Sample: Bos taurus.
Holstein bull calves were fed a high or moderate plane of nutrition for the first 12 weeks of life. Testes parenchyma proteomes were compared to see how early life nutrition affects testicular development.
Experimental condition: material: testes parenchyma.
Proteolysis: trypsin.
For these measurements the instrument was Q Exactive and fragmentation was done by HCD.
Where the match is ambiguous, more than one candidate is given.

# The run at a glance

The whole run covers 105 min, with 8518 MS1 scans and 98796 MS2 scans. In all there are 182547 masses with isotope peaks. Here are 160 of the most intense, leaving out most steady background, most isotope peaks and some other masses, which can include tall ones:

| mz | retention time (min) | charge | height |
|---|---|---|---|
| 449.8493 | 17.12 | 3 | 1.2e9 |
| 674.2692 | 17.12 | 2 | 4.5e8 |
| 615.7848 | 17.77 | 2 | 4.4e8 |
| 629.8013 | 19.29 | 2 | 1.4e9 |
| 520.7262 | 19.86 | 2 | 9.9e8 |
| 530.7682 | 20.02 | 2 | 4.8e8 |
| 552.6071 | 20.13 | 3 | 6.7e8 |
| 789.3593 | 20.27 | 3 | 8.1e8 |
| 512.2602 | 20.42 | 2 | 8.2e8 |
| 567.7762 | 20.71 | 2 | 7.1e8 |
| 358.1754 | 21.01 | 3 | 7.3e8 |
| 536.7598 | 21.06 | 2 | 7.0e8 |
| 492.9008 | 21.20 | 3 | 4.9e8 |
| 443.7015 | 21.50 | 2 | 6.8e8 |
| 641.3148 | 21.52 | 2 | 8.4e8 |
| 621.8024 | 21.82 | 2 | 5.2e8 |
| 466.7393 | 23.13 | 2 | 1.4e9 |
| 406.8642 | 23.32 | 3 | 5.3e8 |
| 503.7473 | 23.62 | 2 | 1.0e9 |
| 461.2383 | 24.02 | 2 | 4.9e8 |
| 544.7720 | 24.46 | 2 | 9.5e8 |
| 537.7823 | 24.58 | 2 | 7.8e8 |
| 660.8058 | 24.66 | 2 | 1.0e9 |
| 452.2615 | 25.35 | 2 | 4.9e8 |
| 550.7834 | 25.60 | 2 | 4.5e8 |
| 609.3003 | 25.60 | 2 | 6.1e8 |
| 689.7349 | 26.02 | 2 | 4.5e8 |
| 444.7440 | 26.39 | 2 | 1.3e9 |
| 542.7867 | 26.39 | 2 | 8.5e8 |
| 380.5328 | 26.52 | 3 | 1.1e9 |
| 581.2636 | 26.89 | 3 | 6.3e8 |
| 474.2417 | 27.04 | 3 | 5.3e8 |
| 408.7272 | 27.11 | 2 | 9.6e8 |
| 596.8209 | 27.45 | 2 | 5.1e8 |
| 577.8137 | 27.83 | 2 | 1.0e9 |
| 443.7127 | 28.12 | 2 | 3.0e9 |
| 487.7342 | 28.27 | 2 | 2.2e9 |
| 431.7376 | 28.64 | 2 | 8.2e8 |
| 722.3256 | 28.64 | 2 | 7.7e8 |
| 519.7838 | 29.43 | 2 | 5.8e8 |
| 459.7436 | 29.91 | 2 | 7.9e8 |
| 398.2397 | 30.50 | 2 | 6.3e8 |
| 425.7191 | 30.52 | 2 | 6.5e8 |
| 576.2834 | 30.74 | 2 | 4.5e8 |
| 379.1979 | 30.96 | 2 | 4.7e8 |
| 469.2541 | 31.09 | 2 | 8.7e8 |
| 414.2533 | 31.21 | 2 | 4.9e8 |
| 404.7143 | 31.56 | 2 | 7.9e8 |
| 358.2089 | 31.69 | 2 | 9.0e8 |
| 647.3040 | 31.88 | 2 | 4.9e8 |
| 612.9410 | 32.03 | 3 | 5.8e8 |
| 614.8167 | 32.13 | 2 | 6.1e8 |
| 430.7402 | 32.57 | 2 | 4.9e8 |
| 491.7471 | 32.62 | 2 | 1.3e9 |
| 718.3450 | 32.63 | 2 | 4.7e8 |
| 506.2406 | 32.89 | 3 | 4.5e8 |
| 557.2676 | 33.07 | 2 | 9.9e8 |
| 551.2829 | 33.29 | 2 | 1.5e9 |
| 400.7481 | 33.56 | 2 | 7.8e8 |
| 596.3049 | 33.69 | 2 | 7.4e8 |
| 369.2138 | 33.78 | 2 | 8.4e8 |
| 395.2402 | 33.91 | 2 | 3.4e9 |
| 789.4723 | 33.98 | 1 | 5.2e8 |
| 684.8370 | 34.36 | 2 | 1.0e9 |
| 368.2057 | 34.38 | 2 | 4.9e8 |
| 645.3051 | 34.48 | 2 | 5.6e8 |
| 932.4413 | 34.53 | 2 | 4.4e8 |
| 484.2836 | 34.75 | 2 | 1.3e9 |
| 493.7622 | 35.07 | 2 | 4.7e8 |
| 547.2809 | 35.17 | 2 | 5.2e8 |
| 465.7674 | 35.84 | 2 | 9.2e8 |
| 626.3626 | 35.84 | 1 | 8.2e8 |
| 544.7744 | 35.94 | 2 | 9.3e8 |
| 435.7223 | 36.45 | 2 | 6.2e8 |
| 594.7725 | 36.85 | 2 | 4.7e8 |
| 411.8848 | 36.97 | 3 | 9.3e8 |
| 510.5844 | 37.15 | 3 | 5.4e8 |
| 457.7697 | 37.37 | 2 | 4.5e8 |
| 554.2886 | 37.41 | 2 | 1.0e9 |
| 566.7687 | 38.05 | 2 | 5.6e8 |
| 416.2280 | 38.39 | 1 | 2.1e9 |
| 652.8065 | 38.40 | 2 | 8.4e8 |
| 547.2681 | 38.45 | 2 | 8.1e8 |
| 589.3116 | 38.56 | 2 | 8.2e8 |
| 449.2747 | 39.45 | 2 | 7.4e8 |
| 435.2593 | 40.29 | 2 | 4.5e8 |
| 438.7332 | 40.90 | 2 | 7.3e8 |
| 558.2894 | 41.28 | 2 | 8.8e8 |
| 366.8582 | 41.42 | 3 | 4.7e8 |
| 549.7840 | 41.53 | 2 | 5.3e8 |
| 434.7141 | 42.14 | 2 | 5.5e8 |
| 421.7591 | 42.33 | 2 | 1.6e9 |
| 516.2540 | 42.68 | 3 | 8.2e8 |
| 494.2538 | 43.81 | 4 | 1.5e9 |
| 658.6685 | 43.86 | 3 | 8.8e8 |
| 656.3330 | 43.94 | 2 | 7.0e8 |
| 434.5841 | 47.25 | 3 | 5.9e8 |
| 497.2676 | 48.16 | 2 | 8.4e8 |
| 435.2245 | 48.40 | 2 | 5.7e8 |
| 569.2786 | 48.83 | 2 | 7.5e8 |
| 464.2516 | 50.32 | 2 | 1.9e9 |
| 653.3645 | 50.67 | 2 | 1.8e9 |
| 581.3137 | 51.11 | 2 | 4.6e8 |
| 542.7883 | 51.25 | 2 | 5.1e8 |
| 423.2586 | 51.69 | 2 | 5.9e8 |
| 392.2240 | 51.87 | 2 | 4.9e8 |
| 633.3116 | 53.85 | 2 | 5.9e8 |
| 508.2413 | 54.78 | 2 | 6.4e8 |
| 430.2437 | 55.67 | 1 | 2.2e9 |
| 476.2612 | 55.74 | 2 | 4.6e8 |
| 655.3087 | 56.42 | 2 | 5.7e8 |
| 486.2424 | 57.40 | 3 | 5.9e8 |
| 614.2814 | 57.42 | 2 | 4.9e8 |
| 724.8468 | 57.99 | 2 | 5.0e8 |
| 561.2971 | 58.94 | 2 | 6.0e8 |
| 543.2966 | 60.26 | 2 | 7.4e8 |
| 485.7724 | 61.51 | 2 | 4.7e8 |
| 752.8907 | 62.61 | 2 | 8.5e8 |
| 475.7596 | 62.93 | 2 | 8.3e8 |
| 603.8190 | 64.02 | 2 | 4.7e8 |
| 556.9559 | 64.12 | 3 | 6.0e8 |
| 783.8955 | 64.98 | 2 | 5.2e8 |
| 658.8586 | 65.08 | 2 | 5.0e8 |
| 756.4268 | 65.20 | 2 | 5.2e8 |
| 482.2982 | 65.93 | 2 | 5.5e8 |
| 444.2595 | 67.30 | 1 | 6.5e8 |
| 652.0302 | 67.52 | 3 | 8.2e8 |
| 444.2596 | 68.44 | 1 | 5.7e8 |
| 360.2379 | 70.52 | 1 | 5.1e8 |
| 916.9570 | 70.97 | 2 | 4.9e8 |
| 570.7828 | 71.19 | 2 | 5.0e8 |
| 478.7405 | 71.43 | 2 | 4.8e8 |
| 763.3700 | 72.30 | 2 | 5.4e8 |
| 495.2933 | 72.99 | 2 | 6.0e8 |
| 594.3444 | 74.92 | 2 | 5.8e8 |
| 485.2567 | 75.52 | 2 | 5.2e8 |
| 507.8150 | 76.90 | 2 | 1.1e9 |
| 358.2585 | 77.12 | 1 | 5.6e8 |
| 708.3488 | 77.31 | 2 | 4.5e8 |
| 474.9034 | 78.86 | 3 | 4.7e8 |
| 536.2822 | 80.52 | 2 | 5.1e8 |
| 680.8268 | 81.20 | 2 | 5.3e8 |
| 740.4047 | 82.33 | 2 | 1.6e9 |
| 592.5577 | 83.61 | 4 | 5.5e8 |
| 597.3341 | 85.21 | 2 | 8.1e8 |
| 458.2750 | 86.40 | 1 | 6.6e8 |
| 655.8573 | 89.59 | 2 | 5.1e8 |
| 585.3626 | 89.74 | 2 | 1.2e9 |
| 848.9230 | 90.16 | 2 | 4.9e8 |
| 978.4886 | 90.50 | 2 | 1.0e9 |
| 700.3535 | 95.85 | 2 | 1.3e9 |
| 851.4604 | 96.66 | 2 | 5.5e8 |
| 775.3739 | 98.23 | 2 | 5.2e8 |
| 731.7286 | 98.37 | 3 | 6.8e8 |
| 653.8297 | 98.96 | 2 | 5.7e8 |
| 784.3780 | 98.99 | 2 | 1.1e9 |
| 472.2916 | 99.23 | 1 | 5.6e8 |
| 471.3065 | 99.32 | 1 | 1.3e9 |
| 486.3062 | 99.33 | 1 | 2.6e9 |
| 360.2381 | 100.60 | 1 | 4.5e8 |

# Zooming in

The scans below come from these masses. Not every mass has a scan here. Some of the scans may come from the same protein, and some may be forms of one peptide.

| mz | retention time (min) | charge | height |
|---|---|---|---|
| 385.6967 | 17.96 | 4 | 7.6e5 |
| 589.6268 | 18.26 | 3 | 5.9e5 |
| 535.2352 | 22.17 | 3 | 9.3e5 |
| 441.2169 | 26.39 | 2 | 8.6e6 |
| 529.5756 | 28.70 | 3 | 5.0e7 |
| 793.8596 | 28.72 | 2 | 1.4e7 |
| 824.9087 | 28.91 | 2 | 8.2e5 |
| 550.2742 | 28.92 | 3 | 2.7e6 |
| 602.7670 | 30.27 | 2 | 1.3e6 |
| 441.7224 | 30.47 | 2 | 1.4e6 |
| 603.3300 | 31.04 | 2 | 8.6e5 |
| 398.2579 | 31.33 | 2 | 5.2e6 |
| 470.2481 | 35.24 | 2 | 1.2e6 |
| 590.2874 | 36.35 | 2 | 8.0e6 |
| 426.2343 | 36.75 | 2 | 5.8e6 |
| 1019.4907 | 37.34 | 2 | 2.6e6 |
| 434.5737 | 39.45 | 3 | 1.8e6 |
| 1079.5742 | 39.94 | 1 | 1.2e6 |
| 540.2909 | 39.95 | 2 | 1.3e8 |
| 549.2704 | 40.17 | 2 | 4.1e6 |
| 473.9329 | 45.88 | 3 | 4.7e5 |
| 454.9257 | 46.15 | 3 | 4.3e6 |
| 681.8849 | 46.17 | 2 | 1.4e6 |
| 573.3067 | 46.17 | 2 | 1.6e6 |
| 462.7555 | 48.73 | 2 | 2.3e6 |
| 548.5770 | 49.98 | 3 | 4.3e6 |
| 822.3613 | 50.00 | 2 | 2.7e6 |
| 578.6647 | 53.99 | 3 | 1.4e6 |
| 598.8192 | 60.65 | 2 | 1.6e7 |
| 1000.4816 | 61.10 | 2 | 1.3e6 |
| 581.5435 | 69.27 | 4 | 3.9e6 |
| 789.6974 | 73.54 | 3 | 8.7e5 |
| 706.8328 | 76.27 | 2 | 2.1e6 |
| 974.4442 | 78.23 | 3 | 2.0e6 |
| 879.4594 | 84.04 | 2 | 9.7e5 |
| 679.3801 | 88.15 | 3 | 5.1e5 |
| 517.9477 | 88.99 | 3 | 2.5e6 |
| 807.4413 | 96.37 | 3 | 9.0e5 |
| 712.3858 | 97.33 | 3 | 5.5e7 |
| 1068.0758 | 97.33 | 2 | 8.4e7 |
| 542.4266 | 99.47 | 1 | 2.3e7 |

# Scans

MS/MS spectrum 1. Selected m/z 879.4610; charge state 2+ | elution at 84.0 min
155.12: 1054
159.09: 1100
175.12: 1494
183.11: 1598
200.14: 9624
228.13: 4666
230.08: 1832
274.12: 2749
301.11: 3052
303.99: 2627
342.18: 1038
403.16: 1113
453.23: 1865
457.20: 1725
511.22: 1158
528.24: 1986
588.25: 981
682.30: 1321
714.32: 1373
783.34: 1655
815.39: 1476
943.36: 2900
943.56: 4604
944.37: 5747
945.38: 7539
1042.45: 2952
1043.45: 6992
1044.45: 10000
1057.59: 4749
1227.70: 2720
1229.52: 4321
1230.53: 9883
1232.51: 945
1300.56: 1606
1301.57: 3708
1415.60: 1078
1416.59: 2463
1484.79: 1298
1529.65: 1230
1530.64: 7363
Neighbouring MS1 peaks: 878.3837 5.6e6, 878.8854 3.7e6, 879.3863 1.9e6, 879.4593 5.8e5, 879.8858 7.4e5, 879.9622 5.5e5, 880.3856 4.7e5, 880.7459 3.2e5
Rank 1: LC[Carbamidomethyl]EQGINPEALSSVIK
Conf.: 90%
Annotation: b2 at 274.12, b3 at 403.16, b5 at 588.25, b7 at 815.39, y9 at 943.56, y10 at 1057.59, y12 at 1227.70, y14 at 1484.79
Probable second peptide in the scan: NINDAWVC[Carbamidomethyl]TNDMFR (2+), giving y1 at 175.12, b2 at 228.13, b3 at 342.18, y3 at 453.23, b5 at 528.24, y5 at 682.30, b6 at 714.32, y8 at 1042.45

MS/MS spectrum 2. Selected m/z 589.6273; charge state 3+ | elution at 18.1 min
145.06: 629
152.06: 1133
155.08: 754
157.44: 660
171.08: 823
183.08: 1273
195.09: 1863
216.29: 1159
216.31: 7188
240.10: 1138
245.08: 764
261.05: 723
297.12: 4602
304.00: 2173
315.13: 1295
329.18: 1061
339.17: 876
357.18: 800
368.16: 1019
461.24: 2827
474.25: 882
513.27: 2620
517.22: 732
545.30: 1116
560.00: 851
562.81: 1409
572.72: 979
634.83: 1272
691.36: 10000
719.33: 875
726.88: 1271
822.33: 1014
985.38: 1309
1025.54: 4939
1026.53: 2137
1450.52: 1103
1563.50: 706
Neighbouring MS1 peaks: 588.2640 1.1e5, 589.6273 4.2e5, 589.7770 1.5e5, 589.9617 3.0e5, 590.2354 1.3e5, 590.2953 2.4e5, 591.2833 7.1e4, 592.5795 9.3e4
Rank 1: unassigned

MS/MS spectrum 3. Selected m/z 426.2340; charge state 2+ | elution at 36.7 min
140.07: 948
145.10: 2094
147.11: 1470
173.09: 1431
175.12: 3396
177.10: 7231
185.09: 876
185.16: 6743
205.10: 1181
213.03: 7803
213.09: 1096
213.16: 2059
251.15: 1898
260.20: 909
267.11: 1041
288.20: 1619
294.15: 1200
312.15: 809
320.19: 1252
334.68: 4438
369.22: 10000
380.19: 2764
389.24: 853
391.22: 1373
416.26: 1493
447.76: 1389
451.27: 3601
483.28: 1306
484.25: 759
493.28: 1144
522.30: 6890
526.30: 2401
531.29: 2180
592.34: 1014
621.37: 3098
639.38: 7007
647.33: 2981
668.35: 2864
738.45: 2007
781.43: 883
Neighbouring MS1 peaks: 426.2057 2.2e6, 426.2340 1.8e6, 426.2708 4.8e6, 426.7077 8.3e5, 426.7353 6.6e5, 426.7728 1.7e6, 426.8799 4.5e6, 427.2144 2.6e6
Rank 1: ETVAYLR
Conf.: 99%
Annotation: y1 at 175.12, b2-H2O at 213.09, y2 at 288.20, b3-H2O at 312.15, y3 at 451.27, y4 at 522.30, y5 at 621.37

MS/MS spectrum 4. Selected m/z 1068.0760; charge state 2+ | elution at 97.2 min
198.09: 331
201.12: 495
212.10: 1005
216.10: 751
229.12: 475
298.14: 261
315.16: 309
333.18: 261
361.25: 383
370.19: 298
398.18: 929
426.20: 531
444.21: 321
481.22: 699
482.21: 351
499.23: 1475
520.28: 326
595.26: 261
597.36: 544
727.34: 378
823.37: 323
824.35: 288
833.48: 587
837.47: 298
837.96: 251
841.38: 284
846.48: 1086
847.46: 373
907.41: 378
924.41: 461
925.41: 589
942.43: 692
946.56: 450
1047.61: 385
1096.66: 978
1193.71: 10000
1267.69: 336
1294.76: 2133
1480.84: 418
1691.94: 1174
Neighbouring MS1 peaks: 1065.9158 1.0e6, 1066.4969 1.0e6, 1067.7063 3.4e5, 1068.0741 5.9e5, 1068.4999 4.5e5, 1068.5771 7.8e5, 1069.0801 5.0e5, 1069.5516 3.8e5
Rank 1: EVSQPNWTPPPEVTLVLTK
Conf.: 90%
Annotation: internal SQ-H2O at 198.09, a2 at 201.12, internal PN at 212.10, internal SQ at 216.10, b2 at 229.12, b3-H2O at 298.14, internal VSQ at 315.16, y3 at 361.25, internal PNW at 398.18, b4-H2O at 426.20, b4 at 444.21, internal PNWT at 499.23, internal PPPEV at 520.28, y11++ at 597.36, b7-H2O at 823.37, b7-NH3 at 824.35, y15-H2O++ at 837.47, y15-NH3++ at 837.96, b7 at 841.38, y15++ at 846.48, b8-H2O at 924.41, b8-NH3 at 925.41, b8 at 942.43, y10 at 1096.66, y11 at 1193.71, y12 at 1294.76, y13 at 1480.84, y15 at 1691.94

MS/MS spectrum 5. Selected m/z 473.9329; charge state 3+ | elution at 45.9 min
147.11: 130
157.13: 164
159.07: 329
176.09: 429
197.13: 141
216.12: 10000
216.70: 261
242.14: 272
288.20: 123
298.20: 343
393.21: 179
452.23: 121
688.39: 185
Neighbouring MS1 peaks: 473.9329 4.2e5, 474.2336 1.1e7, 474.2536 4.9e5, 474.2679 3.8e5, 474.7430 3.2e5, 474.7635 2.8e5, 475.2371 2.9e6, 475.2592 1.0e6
Rank 1: unknown

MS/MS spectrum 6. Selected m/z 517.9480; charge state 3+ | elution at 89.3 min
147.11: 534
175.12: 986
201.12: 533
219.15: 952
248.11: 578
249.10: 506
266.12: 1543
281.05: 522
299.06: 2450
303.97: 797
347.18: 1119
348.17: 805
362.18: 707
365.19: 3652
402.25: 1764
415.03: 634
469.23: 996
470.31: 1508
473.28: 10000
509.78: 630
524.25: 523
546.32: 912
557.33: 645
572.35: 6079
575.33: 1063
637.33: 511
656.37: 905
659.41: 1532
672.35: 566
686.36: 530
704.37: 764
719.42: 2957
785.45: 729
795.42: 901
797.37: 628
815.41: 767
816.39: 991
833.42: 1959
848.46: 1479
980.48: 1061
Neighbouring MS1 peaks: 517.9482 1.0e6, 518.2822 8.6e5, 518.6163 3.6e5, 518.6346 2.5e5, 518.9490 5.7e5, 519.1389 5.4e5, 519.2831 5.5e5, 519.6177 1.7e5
Rank 1: QHVPLEEFVANLR
Conf.: 99%
Annotation: y1 at 175.12, b2-H2O at 248.11, b2-NH3 at 249.10, b2 at 266.12, b3-H2O at 347.18, b3-NH3 at 348.17, b3 at 365.19, y3 at 402.25, internal PLEE at 469.23, y4 at 473.28, y5 at 572.35, b5 at 575.33, b6-H2O at 686.36, b6 at 704.37, y6 at 719.42, b7-H2O at 815.41, b7-NH3 at 816.39, b7 at 833.42, y7 at 848.46, b8 at 980.48

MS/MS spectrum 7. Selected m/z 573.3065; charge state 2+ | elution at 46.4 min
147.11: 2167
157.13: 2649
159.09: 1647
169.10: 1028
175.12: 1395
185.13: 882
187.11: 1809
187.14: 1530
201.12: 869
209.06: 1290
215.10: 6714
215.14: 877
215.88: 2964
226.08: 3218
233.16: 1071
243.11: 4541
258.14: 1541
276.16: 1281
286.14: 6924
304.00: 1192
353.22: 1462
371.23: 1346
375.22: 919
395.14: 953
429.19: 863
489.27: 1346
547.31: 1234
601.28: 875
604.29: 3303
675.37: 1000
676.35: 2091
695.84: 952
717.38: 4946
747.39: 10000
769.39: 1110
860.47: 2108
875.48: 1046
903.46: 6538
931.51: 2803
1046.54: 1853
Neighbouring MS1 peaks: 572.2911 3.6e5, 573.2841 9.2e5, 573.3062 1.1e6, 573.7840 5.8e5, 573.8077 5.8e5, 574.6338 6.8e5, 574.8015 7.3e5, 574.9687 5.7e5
Rank 1: VDAIAETDLAK
Conf.: 99%
Annotation: y1 at 147.11, internal AI-CO at 157.13, internal AI at 185.13, a2 at 187.11, y2-NH3 at 201.12, b2 at 215.10, a3 at 258.14, b3 at 286.14, y5 at 547.31, y6 at 676.35, y7 at 747.39, y8 at 860.47, y9 at 931.51, y10 at 1046.54
Probable second peptide in the scan: NQWIDNVEK (2+), giving b2 at 243.11, y2 at 276.16, y3 at 375.22, b3 at 429.19, y4 at 489.27, y5 at 604.29, y6 at 717.38, y7 at 903.46

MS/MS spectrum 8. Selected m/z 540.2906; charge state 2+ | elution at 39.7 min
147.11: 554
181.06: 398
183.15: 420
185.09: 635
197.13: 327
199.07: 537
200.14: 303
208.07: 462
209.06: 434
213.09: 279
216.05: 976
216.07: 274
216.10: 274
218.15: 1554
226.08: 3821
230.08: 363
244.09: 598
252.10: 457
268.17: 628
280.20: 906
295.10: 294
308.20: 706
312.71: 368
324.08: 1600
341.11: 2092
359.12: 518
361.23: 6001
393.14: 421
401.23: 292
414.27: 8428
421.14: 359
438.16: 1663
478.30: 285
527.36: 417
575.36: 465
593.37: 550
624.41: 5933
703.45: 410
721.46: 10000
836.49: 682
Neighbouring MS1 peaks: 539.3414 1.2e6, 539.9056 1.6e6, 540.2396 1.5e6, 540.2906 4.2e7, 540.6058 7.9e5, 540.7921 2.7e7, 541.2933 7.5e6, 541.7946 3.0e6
Rank 1: ENDPPIPVAK
Conf.: 99%
Annotation: y1 at 147.11, internal DP-CO at 185.09, internal PV at 197.13, y2-H2O at 200.14, internal DP at 213.09, a2 at 216.10, y2 at 218.15, b2-H2O at 226.08, internal ND at 230.08, b2 at 244.09, internal PVA at 268.17, internal PPI at 308.20, y6++ at 312.71, b3-H2O at 341.11, b3 at 359.12, y7++ at 361.23, y4 at 414.27, b4-H2O at 438.16, internal PIPVA at 478.30, y5 at 527.36, internal PPIPVA at 575.36, y6 at 624.41, y7 at 721.46, y8 at 836.49

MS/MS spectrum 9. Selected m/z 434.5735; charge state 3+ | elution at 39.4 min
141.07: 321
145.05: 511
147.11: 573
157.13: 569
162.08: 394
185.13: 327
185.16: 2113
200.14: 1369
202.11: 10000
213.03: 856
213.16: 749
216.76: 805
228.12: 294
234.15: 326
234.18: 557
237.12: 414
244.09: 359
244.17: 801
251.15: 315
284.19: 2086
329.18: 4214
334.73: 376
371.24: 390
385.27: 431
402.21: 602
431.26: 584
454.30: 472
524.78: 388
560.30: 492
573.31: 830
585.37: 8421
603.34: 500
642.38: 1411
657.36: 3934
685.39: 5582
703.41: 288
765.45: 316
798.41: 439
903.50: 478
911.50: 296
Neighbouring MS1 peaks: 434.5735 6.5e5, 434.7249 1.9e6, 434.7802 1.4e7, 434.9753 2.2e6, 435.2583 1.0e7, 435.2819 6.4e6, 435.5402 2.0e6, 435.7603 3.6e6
Rank 1: VDAIAETDLAKR
Conf.: 60%
Annotation: y6-H2O at 685.39, y6 at 703.41, y8 at 903.50

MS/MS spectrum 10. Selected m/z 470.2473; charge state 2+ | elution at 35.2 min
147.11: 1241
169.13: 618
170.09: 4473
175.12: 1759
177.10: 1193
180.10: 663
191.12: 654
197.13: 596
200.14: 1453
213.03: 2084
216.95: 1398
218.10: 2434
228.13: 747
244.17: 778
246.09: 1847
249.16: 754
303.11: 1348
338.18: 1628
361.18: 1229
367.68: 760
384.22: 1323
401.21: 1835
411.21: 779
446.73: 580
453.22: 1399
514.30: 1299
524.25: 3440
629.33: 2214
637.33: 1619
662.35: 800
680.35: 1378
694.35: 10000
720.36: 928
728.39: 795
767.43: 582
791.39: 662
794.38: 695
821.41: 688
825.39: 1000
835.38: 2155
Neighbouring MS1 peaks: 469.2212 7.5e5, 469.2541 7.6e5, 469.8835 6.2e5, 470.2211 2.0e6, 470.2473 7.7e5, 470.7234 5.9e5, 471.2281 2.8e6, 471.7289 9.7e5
Rank 1: NPVDLPER
Conf.: 90%
Annotation: y1 at 175.12, y3 at 401.21, y4 at 514.30, y5 at 629.33, y6 at 728.39
Probable second peptide in the scan: NMGLYGER (2+), giving b2 at 246.09, b3 at 303.11, y3 at 361.18, y4 at 524.25, y5 at 637.33, y6 at 694.35, y7 at 825.39

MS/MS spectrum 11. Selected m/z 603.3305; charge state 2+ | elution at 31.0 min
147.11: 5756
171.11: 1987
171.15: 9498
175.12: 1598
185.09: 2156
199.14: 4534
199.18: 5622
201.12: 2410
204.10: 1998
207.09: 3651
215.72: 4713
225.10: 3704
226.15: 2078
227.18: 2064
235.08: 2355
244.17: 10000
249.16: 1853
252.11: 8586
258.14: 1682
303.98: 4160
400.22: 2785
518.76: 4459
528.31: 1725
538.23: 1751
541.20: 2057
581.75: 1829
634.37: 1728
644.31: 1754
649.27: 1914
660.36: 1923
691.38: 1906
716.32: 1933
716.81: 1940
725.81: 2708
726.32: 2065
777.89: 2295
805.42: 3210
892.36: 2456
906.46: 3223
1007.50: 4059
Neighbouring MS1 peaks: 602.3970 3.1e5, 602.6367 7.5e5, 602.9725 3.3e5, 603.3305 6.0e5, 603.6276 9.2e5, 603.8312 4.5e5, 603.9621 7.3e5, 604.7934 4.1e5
Rank 1: VVTTNYKPVAN
Conf.: 99%
Annotation: a2 at 171.15, b2 at 199.14, y2 at 204.10, y4 at 400.22, y5 at 528.31, y6 at 691.38, y7 at 805.42, y8 at 906.46, y9 at 1007.50

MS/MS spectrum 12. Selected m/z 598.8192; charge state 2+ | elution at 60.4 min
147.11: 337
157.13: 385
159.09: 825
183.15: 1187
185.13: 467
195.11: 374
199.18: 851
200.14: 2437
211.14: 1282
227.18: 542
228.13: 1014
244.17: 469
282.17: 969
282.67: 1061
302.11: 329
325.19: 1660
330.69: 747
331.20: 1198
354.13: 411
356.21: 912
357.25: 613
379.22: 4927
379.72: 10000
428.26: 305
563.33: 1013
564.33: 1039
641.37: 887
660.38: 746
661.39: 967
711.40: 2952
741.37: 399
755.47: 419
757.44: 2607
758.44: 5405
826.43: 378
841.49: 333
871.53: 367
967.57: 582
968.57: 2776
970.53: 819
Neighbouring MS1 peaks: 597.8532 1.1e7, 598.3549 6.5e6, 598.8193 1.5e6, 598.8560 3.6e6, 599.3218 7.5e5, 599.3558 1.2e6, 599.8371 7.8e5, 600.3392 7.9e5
Rank 1: IAWDPPSSPVK
Conf.: 90%
Annotation: y1 at 147.11, a2 at 157.13, Imm-W at 159.09, b2 at 185.13, y7++ at 356.21, y7 at 711.40, y8 at 826.43
Probable second peptide in the scan: NLPLPPPPPPR (2+), giving b2 at 228.13, b3 at 325.19, y5 at 563.33, y6 at 660.38, y7 at 757.44, y9 at 967.57

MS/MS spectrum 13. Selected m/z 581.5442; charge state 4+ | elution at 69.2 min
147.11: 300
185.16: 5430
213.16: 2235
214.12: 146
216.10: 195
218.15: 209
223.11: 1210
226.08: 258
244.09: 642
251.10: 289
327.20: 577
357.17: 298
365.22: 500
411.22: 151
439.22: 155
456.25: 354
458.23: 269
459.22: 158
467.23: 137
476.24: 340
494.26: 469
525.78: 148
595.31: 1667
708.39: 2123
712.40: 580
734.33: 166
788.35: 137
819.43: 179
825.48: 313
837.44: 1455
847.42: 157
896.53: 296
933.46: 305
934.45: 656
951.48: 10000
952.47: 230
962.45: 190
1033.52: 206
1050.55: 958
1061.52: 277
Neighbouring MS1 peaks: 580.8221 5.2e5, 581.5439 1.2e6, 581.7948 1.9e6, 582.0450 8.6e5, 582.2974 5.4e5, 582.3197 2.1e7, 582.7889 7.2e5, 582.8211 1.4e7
Rank 1: SYVM[Oxidation]DIKDSTEAAAITEHVVK
Conf.: 90%
Annotation: y1 at 147.11, a2 at 223.11, b2 at 251.10, y6 at 712.40, y7 at 825.48, y8 at 896.53

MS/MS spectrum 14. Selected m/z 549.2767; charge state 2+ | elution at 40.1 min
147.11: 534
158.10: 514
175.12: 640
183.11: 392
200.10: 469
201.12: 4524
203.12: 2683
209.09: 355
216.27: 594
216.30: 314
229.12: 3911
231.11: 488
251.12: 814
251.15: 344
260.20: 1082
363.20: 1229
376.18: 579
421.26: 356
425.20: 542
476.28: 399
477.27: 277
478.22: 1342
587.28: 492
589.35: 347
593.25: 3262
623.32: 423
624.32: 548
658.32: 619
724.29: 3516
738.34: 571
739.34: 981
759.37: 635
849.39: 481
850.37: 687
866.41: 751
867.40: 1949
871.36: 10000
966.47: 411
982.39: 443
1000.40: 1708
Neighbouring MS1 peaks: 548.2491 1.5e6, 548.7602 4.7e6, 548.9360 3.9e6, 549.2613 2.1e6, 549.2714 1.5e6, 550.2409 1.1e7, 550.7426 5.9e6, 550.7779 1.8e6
Rank 1: no confident match
Some peaks fit a peptide that may have been co-isolated: VEFMDDTSR (2+), giving y1 at 175.12, b2 at 229.12, y3 at 363.20, b3 at 376.18, y4 at 478.22, y5 at 593.25, y6 at 724.29, y7 at 871.36, y8 at 1000.40

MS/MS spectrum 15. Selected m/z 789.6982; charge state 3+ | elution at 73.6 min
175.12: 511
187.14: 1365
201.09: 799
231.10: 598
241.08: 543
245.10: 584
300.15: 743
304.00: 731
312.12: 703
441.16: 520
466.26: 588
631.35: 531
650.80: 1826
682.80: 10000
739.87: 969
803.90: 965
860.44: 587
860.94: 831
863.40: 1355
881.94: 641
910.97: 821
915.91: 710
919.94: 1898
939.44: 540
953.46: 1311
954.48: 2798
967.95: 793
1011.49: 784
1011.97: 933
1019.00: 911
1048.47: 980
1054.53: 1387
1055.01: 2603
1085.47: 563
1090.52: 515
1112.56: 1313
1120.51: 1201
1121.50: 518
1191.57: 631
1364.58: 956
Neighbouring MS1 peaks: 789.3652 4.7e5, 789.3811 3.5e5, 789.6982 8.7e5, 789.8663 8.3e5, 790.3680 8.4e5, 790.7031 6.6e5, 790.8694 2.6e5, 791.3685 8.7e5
Rank 1: GAESSGDMDVLLTHPSFTSESAK at M+1
Conf.: 90%
Annotation: y16++ at 881.94, y17++ at 939.44, y9 at 953.46, y18++ at 967.95, y19++ at 1011.49, y20++ at 1055.01, y10 at 1090.52, y11 at 1191.57

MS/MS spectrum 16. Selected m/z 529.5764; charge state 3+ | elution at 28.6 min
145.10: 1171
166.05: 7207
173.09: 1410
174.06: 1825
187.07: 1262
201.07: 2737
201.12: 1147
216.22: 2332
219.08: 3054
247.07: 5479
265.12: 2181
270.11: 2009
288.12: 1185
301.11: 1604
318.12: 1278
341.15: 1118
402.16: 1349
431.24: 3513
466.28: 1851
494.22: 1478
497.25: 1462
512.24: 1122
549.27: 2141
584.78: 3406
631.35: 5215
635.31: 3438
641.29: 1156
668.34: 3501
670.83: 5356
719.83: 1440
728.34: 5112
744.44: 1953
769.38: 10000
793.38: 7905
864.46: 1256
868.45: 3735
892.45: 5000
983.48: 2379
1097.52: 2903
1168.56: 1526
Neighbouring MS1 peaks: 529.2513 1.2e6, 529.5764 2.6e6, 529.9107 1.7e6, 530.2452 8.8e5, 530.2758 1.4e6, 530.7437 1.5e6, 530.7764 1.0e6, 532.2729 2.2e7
Rank 1: MDATANDVTSDRYK
Conf.: 99%
Annotation: internal AT-CO at 145.10, internal AT at 173.09, internal DA at 187.07, internal VT at 201.12, a2 at 219.08, b2 at 247.07, internal DAT-H2O at 270.11, internal DAT at 288.12, internal AND at 301.11, b3 at 318.12, internal TAND at 402.16, y3 at 466.28, y9++ at 549.27, y10++ at 584.78, y11++ at 635.31, y5 at 668.34, y12++ at 670.83, y13-NH3++ at 719.83, y13++ at 728.34, y6 at 769.38, y7 at 868.45, y8 at 983.48, y9 at 1097.52, y10 at 1168.56

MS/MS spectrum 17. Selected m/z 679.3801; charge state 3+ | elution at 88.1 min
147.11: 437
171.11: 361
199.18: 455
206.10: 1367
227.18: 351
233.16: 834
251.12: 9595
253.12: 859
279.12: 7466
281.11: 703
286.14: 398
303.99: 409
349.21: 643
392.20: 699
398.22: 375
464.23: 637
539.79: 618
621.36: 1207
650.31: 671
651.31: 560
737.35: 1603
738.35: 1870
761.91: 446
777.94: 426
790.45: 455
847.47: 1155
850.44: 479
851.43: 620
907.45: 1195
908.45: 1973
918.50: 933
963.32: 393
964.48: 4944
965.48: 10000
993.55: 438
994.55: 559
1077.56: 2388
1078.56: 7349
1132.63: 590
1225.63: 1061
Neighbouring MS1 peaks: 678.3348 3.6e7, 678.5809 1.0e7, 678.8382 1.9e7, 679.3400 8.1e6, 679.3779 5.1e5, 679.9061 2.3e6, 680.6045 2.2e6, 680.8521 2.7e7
Rank 1: SSPPIPLAKVDAIAETDLAK
Conf.: 60%
Annotation: y1 at 147.11, y18+++ at 621.36, y15++ at 777.94
Probable second peptide in the scan: MFIGGLSWDTTK (2+), giving b2 at 279.12, y3 at 349.21, b3 at 392.20, y4 at 464.23, y5 at 650.31, y6 at 737.35, y8 at 907.45, y9 at 964.48, y10 at 1077.56

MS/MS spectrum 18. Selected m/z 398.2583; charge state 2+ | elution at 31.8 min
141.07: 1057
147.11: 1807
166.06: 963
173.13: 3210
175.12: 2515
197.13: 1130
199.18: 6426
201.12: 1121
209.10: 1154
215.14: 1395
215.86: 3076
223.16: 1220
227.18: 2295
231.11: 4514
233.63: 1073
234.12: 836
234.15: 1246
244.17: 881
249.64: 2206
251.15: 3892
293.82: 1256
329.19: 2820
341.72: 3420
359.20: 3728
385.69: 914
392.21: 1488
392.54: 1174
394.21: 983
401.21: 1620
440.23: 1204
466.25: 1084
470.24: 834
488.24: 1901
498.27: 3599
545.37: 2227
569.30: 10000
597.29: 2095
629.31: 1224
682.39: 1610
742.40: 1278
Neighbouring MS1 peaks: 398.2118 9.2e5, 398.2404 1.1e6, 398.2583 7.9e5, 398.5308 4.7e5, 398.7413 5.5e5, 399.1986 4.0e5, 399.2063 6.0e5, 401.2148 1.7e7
Rank 1: LHIVVSK
Conf.: 90%
Annotation: y1 at 147.11, a2 at 223.16, y2 at 234.15, b2 at 251.15, y6++ at 341.72, y5 at 545.37

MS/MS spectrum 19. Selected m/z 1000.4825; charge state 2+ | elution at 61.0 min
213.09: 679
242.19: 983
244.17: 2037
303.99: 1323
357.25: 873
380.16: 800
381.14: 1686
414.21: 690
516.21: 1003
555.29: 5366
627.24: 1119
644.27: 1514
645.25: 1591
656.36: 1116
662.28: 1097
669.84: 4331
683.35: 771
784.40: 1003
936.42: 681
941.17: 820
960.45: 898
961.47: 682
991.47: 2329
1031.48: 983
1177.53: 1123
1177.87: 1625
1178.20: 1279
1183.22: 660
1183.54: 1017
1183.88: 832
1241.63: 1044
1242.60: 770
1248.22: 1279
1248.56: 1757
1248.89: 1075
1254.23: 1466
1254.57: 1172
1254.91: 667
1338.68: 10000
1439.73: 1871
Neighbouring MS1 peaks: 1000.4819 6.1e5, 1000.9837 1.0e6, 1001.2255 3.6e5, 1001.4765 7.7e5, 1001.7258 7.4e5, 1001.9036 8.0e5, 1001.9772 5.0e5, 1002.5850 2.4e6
Rank 1: QGPDYTPPIANYQPPEGR
Conf.: 90%
Annotation: internal PD at 213.09, b4-H2O at 380.16, b4-NH3 at 381.14, y5 at 555.29, b6-H2O at 644.27, b6-NH3 at 645.25, b6 at 662.28, y12++ at 669.84, y6 at 683.35, y8 at 960.45, parent-H2O++ at 991.47, y9 at 1031.48, y11 at 1241.63, y12 at 1338.68, y13 at 1439.73

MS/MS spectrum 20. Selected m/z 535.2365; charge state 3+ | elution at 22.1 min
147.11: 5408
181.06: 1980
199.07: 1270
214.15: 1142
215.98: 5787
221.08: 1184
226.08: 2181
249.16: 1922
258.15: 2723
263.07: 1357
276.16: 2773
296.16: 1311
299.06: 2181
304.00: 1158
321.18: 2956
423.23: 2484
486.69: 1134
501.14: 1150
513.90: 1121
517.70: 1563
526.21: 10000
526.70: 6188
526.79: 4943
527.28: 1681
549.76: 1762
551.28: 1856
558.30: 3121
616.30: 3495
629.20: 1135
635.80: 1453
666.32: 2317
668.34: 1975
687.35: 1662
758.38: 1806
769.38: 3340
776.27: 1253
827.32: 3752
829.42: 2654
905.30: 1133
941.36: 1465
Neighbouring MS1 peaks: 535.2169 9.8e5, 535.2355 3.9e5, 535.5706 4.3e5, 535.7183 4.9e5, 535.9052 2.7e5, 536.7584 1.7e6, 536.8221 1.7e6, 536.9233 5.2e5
Rank 1: M[Oxidation]DATAN[Deamidated]DVTSDRYK
Conf.: 65%
Annotation: y1 at 147.11, b2-CH4SO at 199.07, b2 at 263.07, parent-CH4SO+++ at 513.90, y9++ at 549.76, y11++ at 635.80, y5 at 668.34, y6 at 769.38

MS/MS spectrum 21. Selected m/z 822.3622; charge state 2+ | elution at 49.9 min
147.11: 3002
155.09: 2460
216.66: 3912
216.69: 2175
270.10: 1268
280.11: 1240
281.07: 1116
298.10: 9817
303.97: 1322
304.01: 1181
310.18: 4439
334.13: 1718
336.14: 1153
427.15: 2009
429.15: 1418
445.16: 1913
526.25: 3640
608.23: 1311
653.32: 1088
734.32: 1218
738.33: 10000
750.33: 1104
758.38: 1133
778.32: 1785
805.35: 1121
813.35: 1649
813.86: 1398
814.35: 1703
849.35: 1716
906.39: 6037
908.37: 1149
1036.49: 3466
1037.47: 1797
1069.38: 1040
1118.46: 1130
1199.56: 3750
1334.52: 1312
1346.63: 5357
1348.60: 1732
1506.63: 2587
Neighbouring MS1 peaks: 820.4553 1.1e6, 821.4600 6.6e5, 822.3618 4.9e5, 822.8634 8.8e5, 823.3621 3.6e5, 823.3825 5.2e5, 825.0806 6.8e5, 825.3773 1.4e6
Rank 1: HC[Carbamidomethyl]FYGLQPDSEYK
Conf.: 99%
Annotation: y1 at 147.11, a2 at 270.10, b2 at 298.10, y2 at 310.18, b3-H2O at 427.15, b3 at 445.16, y4 at 526.25, b4 at 608.23, y6 at 738.33, parent-H2O++ at 813.35, y7-NH3 at 849.35, b7 at 906.39, y9 at 1036.49, b9 at 1118.46, y10 at 1199.56, y11 at 1346.63

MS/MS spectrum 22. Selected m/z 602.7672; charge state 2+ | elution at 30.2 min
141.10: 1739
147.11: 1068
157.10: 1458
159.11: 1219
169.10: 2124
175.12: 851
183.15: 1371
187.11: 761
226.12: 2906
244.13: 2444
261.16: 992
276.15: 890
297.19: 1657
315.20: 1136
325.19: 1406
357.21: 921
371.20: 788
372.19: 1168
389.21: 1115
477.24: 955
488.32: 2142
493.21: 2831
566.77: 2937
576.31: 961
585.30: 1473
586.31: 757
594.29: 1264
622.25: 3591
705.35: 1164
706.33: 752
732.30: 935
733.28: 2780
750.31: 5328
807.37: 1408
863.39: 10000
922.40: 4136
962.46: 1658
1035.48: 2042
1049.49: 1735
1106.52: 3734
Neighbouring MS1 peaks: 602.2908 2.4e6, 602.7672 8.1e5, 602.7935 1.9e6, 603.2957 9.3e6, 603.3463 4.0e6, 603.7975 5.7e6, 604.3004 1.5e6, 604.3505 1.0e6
Rank 1: [Gln->pyro-Glu]-QEMQEVQSSR
Conf.: 90%
Annotation: y1 at 175.12, y4 at 477.24, y5 at 576.31, y6 at 705.35
Probable second peptide in the scan: VGSVLQEGC[Carbamidomethyl]EK (2+), giving y1 at 147.11, b2 at 157.10, b3 at 244.13, y2 at 276.15, y4 at 493.21, y5 at 622.25, y6 at 750.31, y7 at 863.39, y8 at 962.46, y9 at 1049.49, y10 at 1106.52

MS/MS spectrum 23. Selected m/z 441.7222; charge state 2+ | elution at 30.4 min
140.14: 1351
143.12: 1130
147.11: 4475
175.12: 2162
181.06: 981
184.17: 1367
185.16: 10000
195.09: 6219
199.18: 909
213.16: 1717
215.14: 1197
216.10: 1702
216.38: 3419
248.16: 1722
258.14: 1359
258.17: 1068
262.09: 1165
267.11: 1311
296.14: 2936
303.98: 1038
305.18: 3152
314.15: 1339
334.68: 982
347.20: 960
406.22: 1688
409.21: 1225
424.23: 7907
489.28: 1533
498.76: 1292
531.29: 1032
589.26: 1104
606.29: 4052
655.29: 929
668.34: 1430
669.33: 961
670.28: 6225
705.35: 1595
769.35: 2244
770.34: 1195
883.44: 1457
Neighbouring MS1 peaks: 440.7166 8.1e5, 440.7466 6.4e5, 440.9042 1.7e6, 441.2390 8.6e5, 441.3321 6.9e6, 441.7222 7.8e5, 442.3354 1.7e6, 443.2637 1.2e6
Rank 1: LVNM[Oxidation]FDK
Conf.: 70%
Runners-up: LVC[Carbamidomethyl]TDFK (25%)
Annotation for the first candidate: y1 at 147.11, a2 at 185.16, b2 at 213.16, y3 at 409.21, y5-CH4SO at 606.29, y5 at 670.28, y6 at 769.35

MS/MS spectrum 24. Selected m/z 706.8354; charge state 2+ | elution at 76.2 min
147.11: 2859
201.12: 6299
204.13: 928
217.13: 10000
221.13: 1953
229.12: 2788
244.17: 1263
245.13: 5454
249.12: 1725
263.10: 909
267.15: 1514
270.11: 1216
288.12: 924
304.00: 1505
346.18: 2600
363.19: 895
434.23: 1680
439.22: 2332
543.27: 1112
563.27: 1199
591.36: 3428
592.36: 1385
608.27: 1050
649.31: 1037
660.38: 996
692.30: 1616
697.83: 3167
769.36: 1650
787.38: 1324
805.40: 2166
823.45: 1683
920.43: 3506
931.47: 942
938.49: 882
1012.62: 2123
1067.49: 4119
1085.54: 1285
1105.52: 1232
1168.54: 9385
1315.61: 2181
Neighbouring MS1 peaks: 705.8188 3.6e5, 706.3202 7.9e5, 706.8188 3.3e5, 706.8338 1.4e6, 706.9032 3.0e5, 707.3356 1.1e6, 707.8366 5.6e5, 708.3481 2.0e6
Rank 1: PFTFDLEEASEK
Conf.: 99%
Annotation: y1 at 147.11, internal DL-CO at 201.12, a2 at 217.13, internal FT-CO at 221.13, internal DL at 229.12, b2 at 245.13, internal FT at 249.12, internal FD at 263.10, internal EAS-H2O at 270.11, internal EAS at 288.12, b3 at 346.18, y3 at 363.19, y4 at 434.23, y5 at 563.27, b5 at 608.27, y11-H2O++ at 649.31, y6 at 692.30, parent-H2O++ at 697.83, y7-H2O at 787.38, y7 at 805.40, y8 at 920.43, y9 at 1067.49, y10 at 1168.54, y11 at 1315.61

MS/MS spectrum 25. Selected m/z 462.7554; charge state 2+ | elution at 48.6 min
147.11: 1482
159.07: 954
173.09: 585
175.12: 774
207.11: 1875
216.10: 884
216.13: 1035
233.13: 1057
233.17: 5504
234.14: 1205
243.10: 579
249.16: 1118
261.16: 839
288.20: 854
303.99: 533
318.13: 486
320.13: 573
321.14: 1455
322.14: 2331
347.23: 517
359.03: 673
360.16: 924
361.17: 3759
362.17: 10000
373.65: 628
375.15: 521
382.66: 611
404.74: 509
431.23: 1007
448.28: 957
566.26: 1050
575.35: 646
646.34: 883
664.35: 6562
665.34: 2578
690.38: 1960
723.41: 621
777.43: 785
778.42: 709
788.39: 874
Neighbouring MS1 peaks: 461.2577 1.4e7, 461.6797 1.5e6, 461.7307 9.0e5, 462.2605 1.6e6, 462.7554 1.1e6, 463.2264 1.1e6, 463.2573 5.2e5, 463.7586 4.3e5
Rank 1: FITDTLSK
Conf.: 99%
Annotation: y1 at 147.11, y4-NH3++ at 216.13, a2 at 233.17, y2 at 234.14, b2 at 261.16, internal TDT at 318.13, y3 at 347.23, y4 at 448.28, y6-H2O at 646.34, y6 at 664.35, y7 at 777.43

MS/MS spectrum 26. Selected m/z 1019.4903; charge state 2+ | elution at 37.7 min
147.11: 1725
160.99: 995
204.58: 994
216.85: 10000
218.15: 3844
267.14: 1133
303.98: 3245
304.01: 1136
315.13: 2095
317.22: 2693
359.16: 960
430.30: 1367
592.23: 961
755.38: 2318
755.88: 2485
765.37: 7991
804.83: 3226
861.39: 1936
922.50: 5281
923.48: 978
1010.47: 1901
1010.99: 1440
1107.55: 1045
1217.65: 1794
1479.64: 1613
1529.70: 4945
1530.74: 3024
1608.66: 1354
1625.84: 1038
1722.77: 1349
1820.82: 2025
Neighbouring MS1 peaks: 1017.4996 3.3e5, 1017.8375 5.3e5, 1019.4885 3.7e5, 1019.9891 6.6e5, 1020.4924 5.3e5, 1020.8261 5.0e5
Rank 1: GQEVDYEGSRTQEEIVAK
Conf.: 90%
Annotation: y1 at 147.11, y2 at 218.15, b3 at 315.13, y3 at 317.22, internal TQE at 359.16, y4 at 430.30, y13++ at 755.38, y13++ 13C at 755.88, b14++ at 804.83, b15++ at 861.39, parent-H2O++ at 1010.47, parent-NH3++ at 1010.99, y11 at 1217.65, b13 at 1479.64, b14 at 1608.66, b16 at 1820.82

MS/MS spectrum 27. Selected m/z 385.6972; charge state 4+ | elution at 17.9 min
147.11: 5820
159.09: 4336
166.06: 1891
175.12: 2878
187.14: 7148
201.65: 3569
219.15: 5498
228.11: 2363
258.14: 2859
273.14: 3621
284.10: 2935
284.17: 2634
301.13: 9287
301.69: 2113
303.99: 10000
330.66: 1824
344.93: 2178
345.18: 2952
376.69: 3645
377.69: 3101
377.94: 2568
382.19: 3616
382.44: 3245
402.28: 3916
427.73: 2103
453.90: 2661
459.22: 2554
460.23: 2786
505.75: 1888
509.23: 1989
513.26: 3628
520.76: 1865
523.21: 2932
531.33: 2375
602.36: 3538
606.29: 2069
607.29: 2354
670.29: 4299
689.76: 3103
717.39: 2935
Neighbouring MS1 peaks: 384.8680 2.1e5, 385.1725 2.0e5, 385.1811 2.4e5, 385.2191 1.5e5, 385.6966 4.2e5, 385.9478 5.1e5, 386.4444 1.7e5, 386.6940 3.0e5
Rank 1: YHTINGHN[Deamidated]AEVRK
Conf.: 95%
Annotation: y1 at 147.11, y3++ at 201.65, a2 at 273.14, b2 at 301.13, y5++ at 301.69, y12++++ at 344.93, y12++++ 13C at 345.18, y3 at 402.28, y7++ at 427.73, y9++ at 513.26, y4 at 531.33, y5 at 602.36, y6 at 717.39

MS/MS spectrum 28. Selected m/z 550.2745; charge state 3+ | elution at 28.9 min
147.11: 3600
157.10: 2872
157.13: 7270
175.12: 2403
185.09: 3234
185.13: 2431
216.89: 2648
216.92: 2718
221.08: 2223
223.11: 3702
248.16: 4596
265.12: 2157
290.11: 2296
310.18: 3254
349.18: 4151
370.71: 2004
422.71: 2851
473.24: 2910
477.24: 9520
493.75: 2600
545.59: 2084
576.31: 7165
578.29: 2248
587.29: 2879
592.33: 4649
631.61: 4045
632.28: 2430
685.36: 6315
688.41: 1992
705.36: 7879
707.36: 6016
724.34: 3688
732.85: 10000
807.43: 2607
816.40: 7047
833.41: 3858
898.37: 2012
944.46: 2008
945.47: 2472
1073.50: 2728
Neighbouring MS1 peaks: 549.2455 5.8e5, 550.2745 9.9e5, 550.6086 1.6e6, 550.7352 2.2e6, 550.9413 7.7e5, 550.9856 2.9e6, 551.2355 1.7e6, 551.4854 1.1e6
Relative to scan 22, this peptide measures about 444.28 Da heavier. Shared peaks include that scan's y1, y4, y5 and y6.
Rank 1: ALSRQEMQEVQSSR
Conf.: 99%
Annotation: a2 at 157.13, y1 at 175.12, b2 at 185.13, y3 at 349.18, y4 at 477.24, y5 at 576.31, b6 at 685.36, y6 at 705.36, y12-NH3++ at 724.34, y12++ at 732.85, b7 at 816.40, y7 at 833.41, b8 at 944.46, b9 at 1073.50

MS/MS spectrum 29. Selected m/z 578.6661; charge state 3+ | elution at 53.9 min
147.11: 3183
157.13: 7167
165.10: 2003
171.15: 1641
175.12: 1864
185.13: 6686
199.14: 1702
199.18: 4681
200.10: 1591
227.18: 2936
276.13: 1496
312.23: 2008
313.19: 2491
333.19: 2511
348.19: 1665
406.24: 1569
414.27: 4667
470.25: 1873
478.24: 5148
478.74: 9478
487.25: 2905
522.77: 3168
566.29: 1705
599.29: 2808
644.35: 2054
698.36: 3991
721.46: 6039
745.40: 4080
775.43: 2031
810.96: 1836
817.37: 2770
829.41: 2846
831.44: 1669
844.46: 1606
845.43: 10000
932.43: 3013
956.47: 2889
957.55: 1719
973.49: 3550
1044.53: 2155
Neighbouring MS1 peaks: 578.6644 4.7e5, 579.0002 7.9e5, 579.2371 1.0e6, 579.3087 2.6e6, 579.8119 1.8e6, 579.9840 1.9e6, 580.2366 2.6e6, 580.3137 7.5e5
Rank 1: IAATLK[Carbamidomethyl]ENDPPIPVAK
Conf.: 35%
Annotation: y1 at 147.11, a2 at 157.13, b2 at 185.13, y4 at 414.27, y7 at 721.46, y14++ at 775.43, y15++ at 810.96

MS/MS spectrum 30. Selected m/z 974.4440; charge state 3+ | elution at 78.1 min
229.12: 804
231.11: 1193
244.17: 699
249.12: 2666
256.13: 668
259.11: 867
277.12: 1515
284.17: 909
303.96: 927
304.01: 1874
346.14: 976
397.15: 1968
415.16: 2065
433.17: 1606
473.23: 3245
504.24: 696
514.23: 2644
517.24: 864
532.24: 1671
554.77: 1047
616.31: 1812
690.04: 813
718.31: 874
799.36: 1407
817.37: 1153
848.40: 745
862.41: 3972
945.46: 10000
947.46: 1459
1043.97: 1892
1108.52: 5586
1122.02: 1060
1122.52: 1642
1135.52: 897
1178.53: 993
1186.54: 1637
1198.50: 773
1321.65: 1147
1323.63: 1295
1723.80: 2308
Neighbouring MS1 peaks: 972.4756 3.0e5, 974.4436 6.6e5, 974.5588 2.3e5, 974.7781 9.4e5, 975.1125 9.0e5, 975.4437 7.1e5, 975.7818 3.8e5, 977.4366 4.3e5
Rank 1: EFSSVEGVSM[Oxidation]EPGTFNVYPC[Carbamidomethyl]YQLHK
Conf.: 90%
Annotation: internal VE at 229.12, a2 at 249.12, internal PGT at 256.13, b2-H2O at 259.11, b2 at 277.12, y2 at 284.17, b3-H2O at 346.14, b4-H2O at 433.17, y7++ at 473.23, internal PGTFN at 517.24, b5-H2O at 532.24, y8++ at 554.77, internal PGTFNV at 616.31, b7-H2O at 718.31, internal PC[Carbamidomethyl]YQLH at 799.36, b8-H2O at 817.37, y6 at 848.40, y14++ at 862.41, y7 at 945.46, y17++ at 1043.97, y8 at 1108.52, y19++ at 1122.02, y19++ 13C at 1122.52, y20++ at 1186.54, b11 at 1198.50, y10 at 1321.65, y14 at 1723.80

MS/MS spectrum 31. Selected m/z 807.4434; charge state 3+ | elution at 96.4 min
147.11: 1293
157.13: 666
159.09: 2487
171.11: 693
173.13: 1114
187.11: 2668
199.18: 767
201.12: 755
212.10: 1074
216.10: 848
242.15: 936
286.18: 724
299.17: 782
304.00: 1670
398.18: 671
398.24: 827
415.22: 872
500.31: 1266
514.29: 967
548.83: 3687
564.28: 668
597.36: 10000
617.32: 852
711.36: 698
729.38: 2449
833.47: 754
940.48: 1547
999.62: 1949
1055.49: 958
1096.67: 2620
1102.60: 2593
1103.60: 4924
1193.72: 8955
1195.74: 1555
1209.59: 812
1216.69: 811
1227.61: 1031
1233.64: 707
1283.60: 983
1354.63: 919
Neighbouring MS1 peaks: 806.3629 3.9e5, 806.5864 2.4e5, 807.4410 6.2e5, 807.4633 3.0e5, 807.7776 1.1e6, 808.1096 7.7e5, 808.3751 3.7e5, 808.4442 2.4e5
Rank 1: VK[Carboxymethyl]EVSQPNWTPPPEVTLVLTK
Conf.: 40%
Annotation: y1 at 147.11, Imm-W at 159.09, internal VT-CO at 173.13, internal VS at 187.11, internal VT at 201.12, internal PN at 212.10, internal SQ at 216.10, b2 at 286.18, b3-NH3 at 398.18, b3 at 415.22, y9++ at 500.31, b4 at 514.29, y10++ at 548.83, y11++ at 597.36, b12++ at 711.36, b6 at 729.38, b8 at 940.48, y9 at 999.62, y10 at 1096.67, y11 at 1193.72, b10-H2O at 1209.59, b10 at 1227.61

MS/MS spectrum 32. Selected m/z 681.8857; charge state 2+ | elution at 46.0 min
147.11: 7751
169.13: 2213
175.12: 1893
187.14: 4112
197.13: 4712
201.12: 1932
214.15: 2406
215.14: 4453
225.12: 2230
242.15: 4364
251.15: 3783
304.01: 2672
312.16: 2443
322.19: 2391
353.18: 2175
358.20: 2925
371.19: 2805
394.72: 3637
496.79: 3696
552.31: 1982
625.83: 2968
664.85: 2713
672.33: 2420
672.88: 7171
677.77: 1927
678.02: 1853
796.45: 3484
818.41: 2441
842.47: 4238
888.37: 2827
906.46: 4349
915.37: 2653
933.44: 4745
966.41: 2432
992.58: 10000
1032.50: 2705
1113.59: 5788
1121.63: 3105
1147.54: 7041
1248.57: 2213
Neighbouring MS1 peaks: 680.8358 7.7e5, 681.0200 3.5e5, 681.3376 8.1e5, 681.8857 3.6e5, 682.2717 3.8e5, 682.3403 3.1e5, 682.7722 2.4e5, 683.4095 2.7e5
Rank 1: QLEPVYTSLGKK
Conf.: 90%
Annotation: y1 at 147.11, a2 at 214.15, b2-NH3 at 225.12, b2 at 242.15, b3-H2O at 353.18, b3 at 371.19, y9++ at 496.79, y10-H2O++ at 552.31, parent-H2O++ at 672.88, y7 at 796.45, y9 at 992.58, y10 at 1121.63

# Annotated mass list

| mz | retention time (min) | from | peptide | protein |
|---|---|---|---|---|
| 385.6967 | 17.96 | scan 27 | YHTINGHN[Deamidated]AEVRK | HNRNPA2B1 |
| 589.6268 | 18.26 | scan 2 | unknown | - |
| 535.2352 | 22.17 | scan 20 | M[Oxidation]DATAN[Deamidated]DVTSDRYK (uncertain) | PDIA4, if the peptide is right |
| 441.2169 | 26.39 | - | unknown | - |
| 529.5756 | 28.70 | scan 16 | MDATANDVTSDRYK | PDIA4 |
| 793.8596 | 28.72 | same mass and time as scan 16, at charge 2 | MDATANDVTSDRYK | PDIA4 |
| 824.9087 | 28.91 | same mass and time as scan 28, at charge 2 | ALSRQEMQEVQSSR | HNRNPA2B1 |
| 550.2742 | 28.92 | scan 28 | ALSRQEMQEVQSSR | HNRNPA2B1 |
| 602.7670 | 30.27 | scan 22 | [Gln->pyro-Glu]-QEMQEVQSSR | HNRNPA2B1 |
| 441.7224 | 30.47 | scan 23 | LVNM[Oxidation]FDK (uncertain) | RIC8A, if the peptide is right |
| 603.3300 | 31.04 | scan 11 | VVTTNYKPVAN | GTF2F2 |
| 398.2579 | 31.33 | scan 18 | LHIVVSK | COL14A1 |
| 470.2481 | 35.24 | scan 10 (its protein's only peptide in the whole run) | NPVDLPER | EEF1AKMT1 (rests on one peptide) |
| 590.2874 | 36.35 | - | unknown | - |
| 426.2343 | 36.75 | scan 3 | ETVAYLR | ARHGAP1 |
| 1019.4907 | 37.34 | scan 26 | GQEVDYEGSRTQEEIVAK | PDIA4 |
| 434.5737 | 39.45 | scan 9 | VDAIAETDLAKR (uncertain) | PDIA4, if the peptide is right |
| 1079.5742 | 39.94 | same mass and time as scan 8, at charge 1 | ENDPPIPVAK | PDIA4 |
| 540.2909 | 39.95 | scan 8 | ENDPPIPVAK | PDIA4 |
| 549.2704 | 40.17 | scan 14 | unknown | - |
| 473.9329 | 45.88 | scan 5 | unknown | - |
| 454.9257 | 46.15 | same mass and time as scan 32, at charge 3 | QLEPVYTSLGKK | PDIA4 |
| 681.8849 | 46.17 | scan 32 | QLEPVYTSLGKK | PDIA4 |
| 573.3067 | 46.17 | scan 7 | VDAIAETDLAK | PDIA4 |
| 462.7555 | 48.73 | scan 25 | FITDTLSK | POLB |
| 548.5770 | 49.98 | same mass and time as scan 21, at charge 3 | HC[Carbamidomethyl]FYGLQPDSEYK | COL14A1 |
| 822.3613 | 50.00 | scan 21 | HC[Carbamidomethyl]FYGLQPDSEYK | COL14A1 |
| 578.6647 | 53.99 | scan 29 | IAATLK[Carbamidomethyl]ENDPPIPVAK (only a guess) | PDIA4, if the peptide is right |
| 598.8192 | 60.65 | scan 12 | IAWDPPSSPVK | COL14A1 |
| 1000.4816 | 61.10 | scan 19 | QGPDYTPPIANYQPPEGR | MRPL40 |
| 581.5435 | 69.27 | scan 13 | SYVM[Oxidation]DIKDSTEAAAITEHVVK | PDIA4 |
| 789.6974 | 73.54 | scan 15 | GAESSGDMDVLLTHPSFTSESAK at M+1 | POLB |
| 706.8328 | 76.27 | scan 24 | PFTFDLEEASEK | TMEM70 |
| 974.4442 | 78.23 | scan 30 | EFSSVEGVSM[Oxidation]EPGTFNVYPC[Carbamidomethyl]YQLHK | COL14A1 |
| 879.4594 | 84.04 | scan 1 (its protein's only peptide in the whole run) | LC[Carbamidomethyl]EQGINPEALSSVIK | MZT1 (rests on one peptide) |
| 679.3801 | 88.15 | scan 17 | SSPPIPLAKVDAIAETDLAK (uncertain) | PDIA4, if the peptide is right |
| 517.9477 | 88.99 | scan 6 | QHVPLEEFVANLR | IAH1 |
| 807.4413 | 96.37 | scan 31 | VK[Carboxymethyl]EVSQPNWTPPPEVTLVLTK (only a guess) | PDIA4, if the peptide is right |
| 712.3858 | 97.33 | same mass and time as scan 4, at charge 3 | EVSQPNWTPPPEVTLVLTK | PDIA4 |
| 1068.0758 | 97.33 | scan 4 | EVSQPNWTPPPEVTLVLTK | PDIA4 |
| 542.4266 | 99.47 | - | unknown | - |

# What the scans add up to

- Scans 4, 7, 8, 13, 16, 26 and 32: 7 peptides of Protein disulfide-isomerase A4 (PDIA4, Q29RV1). These scans cover residues 109-118, 145-162, 165-183, 234-244, 370-390, 558-569 and 581-594 of its 643 residues. Scans 9, 17, 20, 29 and 31 may belong here too.
- Scans 12, 18, 21 and 30: 4 peptides of Collagen alpha-1(XIV) chain (COL14A1, E1BA17). These scans cover residues 856-866, 981-993, 1251-1275 and 1369-1375 of its 1789 residues.
- Scans 15 and 25: 2 peptides of DNA polymerase beta (POLB, Q27958). These scans cover residues 184-206 and 223-230 of its 335 residues.
- Scans 22, 27 and 28: 3 peptides of Heterogeneous nuclear ribonucleoproteins A2/B1 (HNRNPA2B1, Q2HJ60). These scans cover residues 162-188 of its 341 residues.